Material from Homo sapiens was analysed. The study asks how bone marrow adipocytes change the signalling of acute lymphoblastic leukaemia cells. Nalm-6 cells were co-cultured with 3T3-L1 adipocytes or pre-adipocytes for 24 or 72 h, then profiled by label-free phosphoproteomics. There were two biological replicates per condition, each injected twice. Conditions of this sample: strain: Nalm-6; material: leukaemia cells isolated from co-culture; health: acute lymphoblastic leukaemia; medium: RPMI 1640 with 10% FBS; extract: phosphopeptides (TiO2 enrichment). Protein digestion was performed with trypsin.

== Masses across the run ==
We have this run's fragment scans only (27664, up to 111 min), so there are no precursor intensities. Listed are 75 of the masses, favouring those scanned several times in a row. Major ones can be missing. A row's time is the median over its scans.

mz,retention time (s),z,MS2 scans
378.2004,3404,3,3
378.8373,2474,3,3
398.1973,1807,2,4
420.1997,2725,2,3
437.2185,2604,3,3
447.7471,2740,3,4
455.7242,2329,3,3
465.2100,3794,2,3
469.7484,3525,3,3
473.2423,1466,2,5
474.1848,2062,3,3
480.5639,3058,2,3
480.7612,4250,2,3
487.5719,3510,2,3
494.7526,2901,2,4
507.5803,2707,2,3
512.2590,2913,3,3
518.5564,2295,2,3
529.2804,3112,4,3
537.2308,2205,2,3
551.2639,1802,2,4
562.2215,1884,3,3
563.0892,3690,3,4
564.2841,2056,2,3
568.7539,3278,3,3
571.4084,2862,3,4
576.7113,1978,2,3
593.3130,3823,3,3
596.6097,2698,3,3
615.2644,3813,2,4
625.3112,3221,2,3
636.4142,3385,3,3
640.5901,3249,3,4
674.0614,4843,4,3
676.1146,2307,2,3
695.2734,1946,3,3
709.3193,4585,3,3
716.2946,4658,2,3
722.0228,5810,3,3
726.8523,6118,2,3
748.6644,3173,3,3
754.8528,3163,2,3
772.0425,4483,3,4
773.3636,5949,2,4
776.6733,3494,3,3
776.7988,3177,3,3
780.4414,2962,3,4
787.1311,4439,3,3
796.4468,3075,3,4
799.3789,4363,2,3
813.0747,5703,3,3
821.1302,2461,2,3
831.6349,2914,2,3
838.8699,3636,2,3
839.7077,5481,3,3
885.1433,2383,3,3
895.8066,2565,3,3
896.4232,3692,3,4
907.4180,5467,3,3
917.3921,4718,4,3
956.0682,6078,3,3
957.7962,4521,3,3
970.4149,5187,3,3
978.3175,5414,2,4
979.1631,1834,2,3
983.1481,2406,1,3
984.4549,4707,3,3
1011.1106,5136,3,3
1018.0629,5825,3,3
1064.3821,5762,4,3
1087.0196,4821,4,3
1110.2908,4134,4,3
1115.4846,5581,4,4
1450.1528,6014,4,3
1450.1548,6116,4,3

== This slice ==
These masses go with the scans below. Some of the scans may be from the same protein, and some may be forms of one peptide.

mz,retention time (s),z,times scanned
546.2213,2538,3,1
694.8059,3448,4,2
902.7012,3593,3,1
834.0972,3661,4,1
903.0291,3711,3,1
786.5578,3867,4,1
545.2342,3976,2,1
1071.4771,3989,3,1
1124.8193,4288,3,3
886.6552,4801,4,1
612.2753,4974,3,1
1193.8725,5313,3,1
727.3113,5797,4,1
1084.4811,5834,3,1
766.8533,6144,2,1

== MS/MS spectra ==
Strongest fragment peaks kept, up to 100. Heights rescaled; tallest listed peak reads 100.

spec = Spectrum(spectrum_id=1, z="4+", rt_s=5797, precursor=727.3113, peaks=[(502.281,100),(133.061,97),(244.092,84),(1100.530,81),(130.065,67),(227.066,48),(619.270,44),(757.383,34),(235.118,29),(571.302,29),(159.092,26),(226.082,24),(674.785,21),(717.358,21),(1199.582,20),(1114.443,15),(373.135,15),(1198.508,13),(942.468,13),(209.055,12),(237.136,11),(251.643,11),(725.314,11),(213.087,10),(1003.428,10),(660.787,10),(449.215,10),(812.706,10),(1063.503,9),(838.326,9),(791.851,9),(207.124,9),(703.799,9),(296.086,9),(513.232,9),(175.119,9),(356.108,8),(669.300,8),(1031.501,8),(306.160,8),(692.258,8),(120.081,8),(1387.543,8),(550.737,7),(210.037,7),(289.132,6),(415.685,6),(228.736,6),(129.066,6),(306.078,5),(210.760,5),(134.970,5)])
Peak assignments: 502.281 -> y4, 244.092 -> b2, 1100.530 -> y10-H3PO4, 227.066 -> b2-NH3, 757.383 -> y6-H3PO4, 235.118 -> int. PH, 571.302 -> y5-H3PO4, 159.092 -> Imm-W, 226.082 -> b2-H2O, 717.358 -> y13-H3PO4++, 373.135 -> b3, 1198.508 -> y10, 942.468 -> y8-H3PO4, 237.136 -> int. VH, 251.643 -> y4++, 213.087 -> int. PD, 449.215 -> int. PDVH, 838.326 -> y6-NH3, 207.124 -> int. PH-CO, 175.119 -> y1, 356.108 -> b3-NH3, 306.160 -> y2, 120.081 -> Imm-F, 289.132 -> y2-NH3
Peptide matches: {"DQEPDVHYDFEPHVSANAWS[Phospho]PVMR": "90%"}

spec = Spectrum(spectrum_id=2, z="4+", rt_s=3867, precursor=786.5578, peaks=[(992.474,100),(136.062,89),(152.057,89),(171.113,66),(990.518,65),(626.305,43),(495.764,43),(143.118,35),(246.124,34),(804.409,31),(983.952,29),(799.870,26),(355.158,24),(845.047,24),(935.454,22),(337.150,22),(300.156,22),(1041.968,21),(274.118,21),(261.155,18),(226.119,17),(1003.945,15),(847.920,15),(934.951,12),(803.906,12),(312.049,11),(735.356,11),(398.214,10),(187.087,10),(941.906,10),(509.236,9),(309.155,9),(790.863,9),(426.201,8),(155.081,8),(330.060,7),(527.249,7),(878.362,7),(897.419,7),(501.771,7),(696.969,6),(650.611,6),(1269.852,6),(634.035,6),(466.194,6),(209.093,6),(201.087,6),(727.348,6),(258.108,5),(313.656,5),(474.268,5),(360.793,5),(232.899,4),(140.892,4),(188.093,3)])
Peak assignments: 171.113 -> b2, 990.518 -> y9, 626.305 -> y5, 495.764 -> y9++, 143.118 -> a2, 799.870 -> y15-H3PO4++, 355.158 -> int. AEPG, 300.156 -> b3, 261.155 -> y2, 226.119 -> int. PGA, 735.356 -> y14-H3PO4++, 398.214 -> y3, 426.201 -> int. PGAEA, 527.249 -> int. PGAEAT, 258.108 -> int. GAE, 313.656 -> y5++
Peptide matches: {"VAEPGAEATS[Phospho]S[Phospho]TGEES[Phospho]GSEHPPAVPMHNK": "15%", "VAEPGAEAT[Phospho]S[Phospho]STGEES[Phospho]GSEHPPAVPMHNK": "10%", "VAEPGAEATS[Phospho]S[Phospho]TGEESGS[Phospho]EHPPAVPMHNK": "10%", "VAEPGAEAT[Phospho]SS[Phospho]TGEES[Phospho]GSEHPPAVPMHNK": "10%"}

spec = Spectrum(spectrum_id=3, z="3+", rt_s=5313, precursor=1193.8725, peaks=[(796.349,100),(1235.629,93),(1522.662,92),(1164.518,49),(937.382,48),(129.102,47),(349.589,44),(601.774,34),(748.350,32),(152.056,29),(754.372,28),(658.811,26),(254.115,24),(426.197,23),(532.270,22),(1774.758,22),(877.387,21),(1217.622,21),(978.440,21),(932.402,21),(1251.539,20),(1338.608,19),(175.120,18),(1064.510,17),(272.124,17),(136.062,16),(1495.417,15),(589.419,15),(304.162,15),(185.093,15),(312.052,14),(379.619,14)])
Peak assignments: 796.349 -> y14-H3PO4++, 1235.629 -> b13, 1522.662 -> y13, 1164.518 -> y9, 937.382 -> y16++, 748.350 -> y6, 754.372 -> b8, 254.115 -> int. AAE-H2O, 426.197 -> int. PGAAE, 532.270 -> y4, 877.387 -> y7, 1217.622 -> b13-H2O, 978.440 -> y8, 1251.539 -> y10, 175.120 -> y1, 272.124 -> int. AAE, 304.162 -> y2, 185.093 -> int. PS
Peptide matches: {"EAKPGAAEPEVGVPSSLSPSS[Phospho]PSSSWTETDVEER": "85%"}

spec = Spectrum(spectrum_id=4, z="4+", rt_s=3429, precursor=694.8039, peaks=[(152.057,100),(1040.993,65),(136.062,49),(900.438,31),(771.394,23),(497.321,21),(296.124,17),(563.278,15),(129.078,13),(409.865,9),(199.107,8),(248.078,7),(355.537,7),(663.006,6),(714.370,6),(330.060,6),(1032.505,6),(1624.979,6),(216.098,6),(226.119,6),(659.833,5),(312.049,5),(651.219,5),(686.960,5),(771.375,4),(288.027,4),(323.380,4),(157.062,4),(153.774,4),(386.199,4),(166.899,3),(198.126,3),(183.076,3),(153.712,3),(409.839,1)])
Peak assignments: 1040.993 -> y18++, 900.438 -> y8, 771.394 -> y7, 497.321 -> y4, 563.278 -> y10++, 714.370 -> y6, 216.098 -> b3, 386.199 -> y7++
Peptide matches: {"AGSSS[Phospho]PEPWARPSC[Carbamidomethyl]TPQEGGC[Carbamidomethyl]PRPK": "70%", "AGSS[Phospho]SPEPWARPSC[Carbamidomethyl]TPQEGGC[Carbamidomethyl]PRPK": "15%"}

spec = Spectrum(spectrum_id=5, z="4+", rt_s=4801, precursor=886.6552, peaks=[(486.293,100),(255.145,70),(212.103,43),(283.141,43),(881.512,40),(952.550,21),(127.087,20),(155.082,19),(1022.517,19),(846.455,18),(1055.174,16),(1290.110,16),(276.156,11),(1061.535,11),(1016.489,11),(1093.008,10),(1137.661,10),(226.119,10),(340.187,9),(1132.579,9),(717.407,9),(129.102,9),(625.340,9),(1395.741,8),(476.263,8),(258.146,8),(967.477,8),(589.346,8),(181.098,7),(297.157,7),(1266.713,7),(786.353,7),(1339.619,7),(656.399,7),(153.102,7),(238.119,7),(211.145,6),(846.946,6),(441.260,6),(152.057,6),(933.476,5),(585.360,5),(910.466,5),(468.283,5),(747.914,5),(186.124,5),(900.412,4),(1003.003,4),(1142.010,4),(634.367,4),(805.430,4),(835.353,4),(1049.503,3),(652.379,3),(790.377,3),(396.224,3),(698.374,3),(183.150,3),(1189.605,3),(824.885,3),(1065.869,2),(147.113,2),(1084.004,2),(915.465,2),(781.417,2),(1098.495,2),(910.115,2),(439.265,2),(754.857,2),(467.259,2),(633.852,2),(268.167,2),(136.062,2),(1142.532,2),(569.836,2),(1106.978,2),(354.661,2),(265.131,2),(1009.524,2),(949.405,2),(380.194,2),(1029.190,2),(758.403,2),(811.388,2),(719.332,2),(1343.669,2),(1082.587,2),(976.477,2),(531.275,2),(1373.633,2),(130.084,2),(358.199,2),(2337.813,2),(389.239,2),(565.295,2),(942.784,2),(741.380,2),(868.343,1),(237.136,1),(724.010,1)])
Peak assignments: 486.293 -> y4, 255.145 -> a4, 212.103 -> b3, 283.141 -> b4, 881.512 -> y8, 952.550 -> y9, 127.087 -> a2, 155.082 -> b2, 276.156 -> y2, 1137.661 -> y11, 226.119 -> int. PQ, 340.187 -> int. PLE, 129.102 -> y1-H2O, 625.340 -> y12-NH3++, 1395.741 -> y13, 476.263 -> int. PGLAH, 258.146 -> y2-H2O, 589.346 -> int. PGLAHL, 297.157 -> int. APQ, 1266.713 -> y12, 656.399 -> y6, 211.145 -> int. PL, 846.946 -> y16-H3PO4++, 441.260 -> y8++, 585.360 -> y5, 468.283 -> y4-H2O, 747.914 -> y14++, 186.124 -> int. GK, 805.430 -> y15++, 396.224 -> int. PQAV, 698.374 -> y13++, 183.150 -> int. PL-CO, 147.113 -> y1, 633.852 -> y12++, 268.167 -> int. PGL, 265.131 -> b4-H2O, 380.194 -> b5, 758.403 -> b9, 976.477 -> y19-H3PO4++, 130.084 -> y1-NH3, 389.239 -> y3
Peptide matches: {"GPGAPGLAHLQES[Phospho]QAGSDT[Phospho]DVEEGKAPQAVPLEK": "45%", "GPGAPGLAHLQESQAGS[Phospho]DT[Phospho]DVEEGKAPQAVPLEK": "40%", "GPGAPGLAHLQES[Phospho]QAGS[Phospho]DTDVEEGKAPQAVPLEK": "10%"}

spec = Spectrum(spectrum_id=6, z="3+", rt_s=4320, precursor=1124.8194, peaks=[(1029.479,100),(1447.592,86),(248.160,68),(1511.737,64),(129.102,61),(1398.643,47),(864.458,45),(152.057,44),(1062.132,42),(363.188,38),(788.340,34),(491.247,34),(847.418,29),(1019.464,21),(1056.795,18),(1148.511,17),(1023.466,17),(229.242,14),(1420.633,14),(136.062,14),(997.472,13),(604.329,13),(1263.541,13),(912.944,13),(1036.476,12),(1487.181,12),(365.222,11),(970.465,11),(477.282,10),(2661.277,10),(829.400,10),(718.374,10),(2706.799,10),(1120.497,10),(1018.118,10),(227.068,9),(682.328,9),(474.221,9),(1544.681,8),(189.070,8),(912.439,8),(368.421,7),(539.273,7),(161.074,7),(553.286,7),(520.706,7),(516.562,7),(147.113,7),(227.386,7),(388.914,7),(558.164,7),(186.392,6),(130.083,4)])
Peak assignments: 1447.592 -> y13-H3PO4, 248.160 -> y2, 129.102 -> y1-H2O, 1062.132 -> y30+++, 363.188 -> y3, 788.340 -> y14-H3PO4++, 491.247 -> y4, 847.418 -> y7, 1019.464 -> y9, 1148.511 -> y10, 604.329 -> y5, 1263.541 -> y11, 829.400 -> y7-H2O, 718.374 -> y6, 474.221 -> y4-NH3, 189.070 -> b2, 161.074 -> a2, 553.286 -> b6, 147.113 -> y1
Peptide matches: {"GMPPGLQGQSVSSGSSEIKS[Phospho]DDEGDENLQDTK": "85%"}

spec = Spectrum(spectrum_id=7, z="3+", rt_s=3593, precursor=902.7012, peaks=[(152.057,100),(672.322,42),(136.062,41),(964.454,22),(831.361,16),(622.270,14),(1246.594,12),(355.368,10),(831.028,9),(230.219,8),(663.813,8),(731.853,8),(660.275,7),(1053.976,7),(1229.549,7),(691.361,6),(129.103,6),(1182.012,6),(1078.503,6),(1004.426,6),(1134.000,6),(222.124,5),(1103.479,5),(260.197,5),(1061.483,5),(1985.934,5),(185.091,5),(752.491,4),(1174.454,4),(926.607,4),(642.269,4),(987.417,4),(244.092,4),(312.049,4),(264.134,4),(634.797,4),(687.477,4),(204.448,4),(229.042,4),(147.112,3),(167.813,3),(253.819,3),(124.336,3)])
Peak assignments: 672.322 -> y13++, 964.454 -> y9, 1246.594 -> y12, 663.813 -> y13-NH3++, 691.361 -> y6, 1182.012 -> y22-H2O++, 1078.503 -> y10, 1134.000 -> y21++, 1061.483 -> y10-NH3, 642.269 -> b6-H3PO4
Peptide matches: {"S[Phospho]GTNHYSTSSC[Carbamidomethyl]TPPANGTDSIMANR": "20%", "SGTNHYSTSSC[Carbamidomethyl]T[Phospho]PPANGTDSIMANR": "15%", "SGTNHYSTSS[Phospho]C[Carbamidomethyl]TPPANGTDSIMANR": "15%", "SGTNHYSTS[Phospho]SC[Carbamidomethyl]TPPANGTDSIMANR": "15%"}

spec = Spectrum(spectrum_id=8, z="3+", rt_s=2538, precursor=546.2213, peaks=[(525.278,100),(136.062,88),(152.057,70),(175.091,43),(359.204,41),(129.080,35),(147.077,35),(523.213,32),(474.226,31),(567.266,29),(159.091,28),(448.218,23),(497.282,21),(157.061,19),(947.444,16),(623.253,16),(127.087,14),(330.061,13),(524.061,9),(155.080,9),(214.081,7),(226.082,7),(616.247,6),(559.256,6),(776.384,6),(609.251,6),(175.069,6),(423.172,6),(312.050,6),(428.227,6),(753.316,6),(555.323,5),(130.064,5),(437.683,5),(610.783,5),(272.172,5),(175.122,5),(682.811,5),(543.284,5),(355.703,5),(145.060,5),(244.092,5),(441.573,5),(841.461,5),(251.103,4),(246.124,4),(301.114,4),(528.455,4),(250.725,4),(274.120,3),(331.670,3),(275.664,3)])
Peak assignments: 525.278 -> y5-H3PO4, 359.204 -> y3, 147.077 -> a2, 523.213 -> y10++, 474.226 -> y10-H3PO4++, 567.266 -> y11-H3PO4++, 159.091 -> Imm-W, 157.061 -> b2-H2O, 947.444 -> y10-H3PO4, 623.253 -> y5, 616.247 -> y11++, 776.384 -> y8-H3PO4, 175.069 -> b2, 428.227 -> y4-H3PO4, 437.683 -> y8++, 610.783 -> y12-H3PO4++, 175.122 -> y1, 682.811 -> y14-H3PO4++, 145.060 -> int. SG, 244.092 -> b3-H2O, 246.124 -> int. SW-CO, 301.114 -> b4-H2O, 274.120 -> int. SW, 331.670 -> y6-H3PO4++
Peptide matches: {"SSSGSWGNGGHPS[Phospho]PSR": "98%"}

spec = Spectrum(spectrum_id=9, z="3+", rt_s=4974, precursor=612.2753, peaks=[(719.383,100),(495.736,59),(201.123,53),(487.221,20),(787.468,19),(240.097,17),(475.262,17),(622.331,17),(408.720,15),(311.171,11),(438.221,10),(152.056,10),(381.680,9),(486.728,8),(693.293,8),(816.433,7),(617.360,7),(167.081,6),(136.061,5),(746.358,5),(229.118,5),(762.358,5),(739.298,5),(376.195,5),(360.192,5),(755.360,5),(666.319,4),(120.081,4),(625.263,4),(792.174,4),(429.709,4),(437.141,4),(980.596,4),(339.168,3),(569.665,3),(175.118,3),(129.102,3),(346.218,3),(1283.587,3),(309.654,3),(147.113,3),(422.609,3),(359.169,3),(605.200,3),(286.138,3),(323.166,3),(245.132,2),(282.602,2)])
Peak assignments: 719.383 -> y6, 201.123 -> a2, 475.262 -> y4, 622.331 -> y5, 408.720 -> y7++, 816.433 -> y7, 229.118 -> b2, 739.298 -> b7, 376.195 -> y3, 360.192 -> y6++, 120.081 -> Imm-F, 625.263 -> b6, 175.118 -> y1, 359.169 -> y3-NH3, 286.138 -> b3
Peptide matches: {"DLGSHDNLS[Phospho]PPFVNSR": "99%"}

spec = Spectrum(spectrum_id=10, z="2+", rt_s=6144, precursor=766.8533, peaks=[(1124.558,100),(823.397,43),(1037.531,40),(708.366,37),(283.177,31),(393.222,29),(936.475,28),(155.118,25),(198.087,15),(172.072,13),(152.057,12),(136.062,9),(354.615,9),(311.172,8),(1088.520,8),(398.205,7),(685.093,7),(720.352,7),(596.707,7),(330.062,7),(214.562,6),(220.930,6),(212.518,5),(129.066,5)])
Peak assignments: 1124.558 -> y10, 823.397 -> y7, 1037.531 -> y9, 708.366 -> y6, 393.222 -> y3, 936.475 -> y8, 198.087 -> b3-H3PO4, 311.172 -> b4-H3PO4, 398.205 -> b5-H3PO4, 129.066 -> b2
Peptide matches: {"AGS[Phospho]ISTLDSLDFAR": "99%"}

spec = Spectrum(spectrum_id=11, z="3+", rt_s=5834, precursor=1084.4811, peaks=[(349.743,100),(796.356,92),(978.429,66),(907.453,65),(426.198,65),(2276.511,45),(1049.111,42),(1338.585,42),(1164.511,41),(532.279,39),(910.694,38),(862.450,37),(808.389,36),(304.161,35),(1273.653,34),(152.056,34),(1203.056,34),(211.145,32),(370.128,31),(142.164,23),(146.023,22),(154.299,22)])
Peak assignments: 796.356 -> y14-H3PO4++, 978.429 -> y8, 907.453 -> b10, 426.198 -> b5, 1338.585 -> y11, 1164.511 -> y9, 532.279 -> y4, 808.389 -> b9, 304.161 -> y2, 1273.653 -> b14-H2O
Peptide matches: {"PGAAEPEVGVPSSLSPSS[Phospho]PSSSWTETDVEER": "35%", "PGAAEPEVGVPSSLS[Phospho]PSSPSSSWTETDVEER": "20%", "PGAAEPEVGVPSSLSPSSPS[Phospho]SSWTETDVEER": "10%", "PGAAEPEVGVPSSLSPS[Phospho]SPSSSWTETDVEER": "10%"}

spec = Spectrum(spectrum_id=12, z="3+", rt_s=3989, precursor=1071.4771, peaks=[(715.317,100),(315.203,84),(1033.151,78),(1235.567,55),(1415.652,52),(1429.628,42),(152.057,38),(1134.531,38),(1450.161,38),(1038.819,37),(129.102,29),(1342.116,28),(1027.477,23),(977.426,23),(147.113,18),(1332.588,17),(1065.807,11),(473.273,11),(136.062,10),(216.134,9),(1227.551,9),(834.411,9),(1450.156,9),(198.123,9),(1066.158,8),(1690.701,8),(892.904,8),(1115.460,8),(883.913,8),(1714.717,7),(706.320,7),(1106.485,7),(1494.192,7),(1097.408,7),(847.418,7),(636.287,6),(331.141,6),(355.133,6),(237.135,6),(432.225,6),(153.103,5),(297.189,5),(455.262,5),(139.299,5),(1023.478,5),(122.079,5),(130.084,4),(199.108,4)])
Peak assignments: 715.317 -> y14++, 315.203 -> y3, 1235.567 -> y25++, 1415.652 -> y28++, 1429.628 -> y14, 1134.531 -> y23++, 1450.161 -> y29-H3PO4++, 1038.819 -> precursor-H3PO4+++, 129.102 -> y1-H2O, 1342.116 -> y27++, 977.426 -> y10, 147.113 -> y1, 1332.588 -> y13, 1065.807 -> precursor-NH3+++, 473.273 -> y5, 216.134 -> b2, 198.123 -> b2-H2O, 706.320 -> y14-H2O++, 1106.485 -> y11, 636.287 -> b11++, 355.133 -> a3, 432.225 -> b4-H3PO4, 297.189 -> y3-H2O, 455.262 -> y5-H2O, 130.084 -> y1-NH3, 199.108 -> b2-NH3
Peptide matches: {"KSS[Phospho]FNVSDVARPEAAGSPPEEGGC[Carbamidomethyl]TEGTPAK": "75%", "KS[Phospho]SFNVSDVARPEAAGSPPEEGGC[Carbamidomethyl]TEGTPAK": "10%"}

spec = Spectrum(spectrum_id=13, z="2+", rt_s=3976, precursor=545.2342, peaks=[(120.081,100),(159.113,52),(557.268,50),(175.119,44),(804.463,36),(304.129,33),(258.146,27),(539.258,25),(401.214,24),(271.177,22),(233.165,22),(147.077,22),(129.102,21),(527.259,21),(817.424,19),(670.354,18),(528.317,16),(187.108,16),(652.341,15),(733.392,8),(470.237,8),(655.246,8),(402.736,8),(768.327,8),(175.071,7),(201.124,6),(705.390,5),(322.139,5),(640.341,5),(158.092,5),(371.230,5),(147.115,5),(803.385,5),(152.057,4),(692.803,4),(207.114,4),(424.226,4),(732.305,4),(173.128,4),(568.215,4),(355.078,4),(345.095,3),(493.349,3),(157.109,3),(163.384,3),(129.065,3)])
Peak assignments: 120.081 -> Imm-F, 557.268 -> y5-H3PO4, 175.119 -> y1, 304.129 -> b3-H2O, 401.214 -> y3, 147.077 -> a2, 817.424 -> y7-H3PO4, 670.354 -> y6-H3PO4, 470.237 -> y4-H3PO4, 655.246 -> y5, 768.327 -> y6, 175.071 -> b2, 201.124 -> int. LS, 322.139 -> b3, 158.092 -> y1-NH3, 173.128 -> int. LS-CO, 568.215 -> y4, 157.109 -> y1-H2O
Peptide matches: {"SSFLSS[Phospho]PER": "99%"}

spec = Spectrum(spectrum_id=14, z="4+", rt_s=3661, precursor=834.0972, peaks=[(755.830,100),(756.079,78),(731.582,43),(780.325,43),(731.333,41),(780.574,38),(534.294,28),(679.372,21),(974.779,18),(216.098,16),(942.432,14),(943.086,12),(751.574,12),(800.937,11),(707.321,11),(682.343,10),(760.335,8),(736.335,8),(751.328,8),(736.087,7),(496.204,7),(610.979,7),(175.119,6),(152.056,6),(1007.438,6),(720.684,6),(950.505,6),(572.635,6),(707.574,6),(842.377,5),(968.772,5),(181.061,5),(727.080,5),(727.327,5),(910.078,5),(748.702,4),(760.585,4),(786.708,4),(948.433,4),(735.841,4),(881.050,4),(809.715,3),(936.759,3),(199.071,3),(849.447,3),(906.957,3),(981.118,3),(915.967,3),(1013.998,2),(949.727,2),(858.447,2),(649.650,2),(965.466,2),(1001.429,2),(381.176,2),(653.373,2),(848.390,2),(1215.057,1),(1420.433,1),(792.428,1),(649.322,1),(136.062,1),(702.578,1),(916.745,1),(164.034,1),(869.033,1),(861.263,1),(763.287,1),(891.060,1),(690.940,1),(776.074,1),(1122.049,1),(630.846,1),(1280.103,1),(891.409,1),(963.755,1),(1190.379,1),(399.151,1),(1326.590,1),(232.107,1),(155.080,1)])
Peak assignments: 780.325 -> b8-H3PO4, 534.294 -> y14+++, 679.372 -> y12++, 216.098 -> b2, 800.937 -> y14++, 682.343 -> y18+++, 496.204 -> int. PPGED, 610.979 -> y16+++, 175.119 -> y1, 720.684 -> y19+++, 950.505 -> y8, 572.635 -> y15+++, 199.071 -> b2-NH3, 849.447 -> y15-H2O++, 906.957 -> y16-H2O++, 915.967 -> y16++, 1013.998 -> y18-H2O++, 858.447 -> y15++, 381.176 -> int. PPGE, 653.373 -> y5, 792.428 -> y14-NH3++, 649.322 -> y17+++, 861.263 -> b8-NH3, 1122.049 -> y20-H3PO4++, 630.846 -> y11++, 399.151 -> int. PGED
Peptide matches: {"SQPPGEDS[Phospho]DT[Phospho]DVDDDSRPPGRPAEVHLER": "85%", "SQPPGEDS[Phospho]DTDVDDDS[Phospho]RPPGRPAEVHLER": "5%"}

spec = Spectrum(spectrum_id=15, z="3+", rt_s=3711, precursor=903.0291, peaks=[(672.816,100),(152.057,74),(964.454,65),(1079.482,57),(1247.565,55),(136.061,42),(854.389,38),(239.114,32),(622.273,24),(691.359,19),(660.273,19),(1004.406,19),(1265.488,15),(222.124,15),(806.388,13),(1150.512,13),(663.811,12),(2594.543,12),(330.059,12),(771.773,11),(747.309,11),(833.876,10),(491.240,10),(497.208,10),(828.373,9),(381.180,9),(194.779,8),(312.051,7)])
Peak assignments: 672.816 -> y13++, 964.454 -> y9, 1079.482 -> y10, 1247.565 -> y12, 691.359 -> y6, 660.273 -> b6, 1004.406 -> b10-H3PO4, 1265.488 -> b12-H3PO4, 806.388 -> y7, 1150.512 -> y11, 663.811 -> y13-H2O++, 747.309 -> b7, 491.240 -> y4, 497.208 -> b5, 381.180 -> int. PPAN[Deamidated]
Peptide matches: {"SGTNHYST[Phospho]SSC[Carbamidomethyl]TPPAN[Deamidated]GTDSIMANR": "90%"}

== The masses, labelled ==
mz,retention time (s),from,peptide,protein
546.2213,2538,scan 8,SSSGSWGNGGHPS[Phospho]PSR,TCF4
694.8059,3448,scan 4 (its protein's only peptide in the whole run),AGSSS[Phospho]PEPWARPSC[Carbamidomethyl]TPQEGGC[Carbamidomethyl]PRPK (site uncertain),MYPOP (rests on one peptide)
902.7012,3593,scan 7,S[Phospho]GTNHYSTSSC[Carbamidomethyl]TPPANGTDSIMANR (only a guess),"TCF4, if the peptide is right"
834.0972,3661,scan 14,SQPPGEDS[Phospho]DT[Phospho]DVDDDSRPPGRPAEVHLER (site uncertain),MDC1
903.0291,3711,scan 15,SGTNHYST[Phospho]SSC[Carbamidomethyl]TPPAN[Deamidated]GTDSIMANR,TCF4
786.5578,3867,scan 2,VAEPGAEATS[Phospho]S[Phospho]TGEES[Phospho]GSEHPPAVPMHNK (only a guess),"RRP1B, if the peptide is right"
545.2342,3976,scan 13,SSFLSS[Phospho]PER,C2CD3
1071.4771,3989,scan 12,KSS[Phospho]FNVSDVARPEAAGSPPEEGGC[Carbamidomethyl]TEGTPAK (site uncertain),ARHGAP45
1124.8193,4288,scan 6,GMPPGLQGQSVSSGSSEIKS[Phospho]DDEGDENLQDTK,TCF4
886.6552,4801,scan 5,GPGAPGLAHLQES[Phospho]QAGSDT[Phospho]DVEEGKAPQAVPLEK (site uncertain),MDC1
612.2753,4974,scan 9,DLGSHDNLS[Phospho]PPFVNSR,TCF4
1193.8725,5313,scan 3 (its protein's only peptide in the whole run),EAKPGAAEPEVGVPSSLSPSS[Phospho]PSSSWTETDVEER,PDE12 (rests on one peptide)
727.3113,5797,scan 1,DQEPDVHYDFEPHVSANAWS[Phospho]PVMR,ARHGAP45
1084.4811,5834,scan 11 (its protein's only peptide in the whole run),PGAAEPEVGVPSSLSPSS[Phospho]PSSSWTETDVEER (only a guess),"PDE12, if the peptide is right (rests on one peptide)"
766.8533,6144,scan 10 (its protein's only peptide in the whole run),AGS[Phospho]ISTLDSLDFAR,RELCH (rests on one peptide)

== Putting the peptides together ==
- Scans 1 and 12: 2 peptides of Rho GTPase-activating protein 45 (ARHGAP45, Q92619). These scans cover residues 550-573 and 576-606 of its 1136 residues.
- Scans 5 and 14: 2 peptides of Mediator of DNA damage checkpoint protein 1 (MDC1, Q14676). These scans cover residues 292-320 and 360-393 of its 2089 residues.
- Scans 6, 8, 9 and 15: 4 peptides of Transcription factor 4 (TCF4, P15884). These scans cover residues 54-69, 84-99, 286-310 and 496-527 of its 667 residues. Scan 7 may belong here too.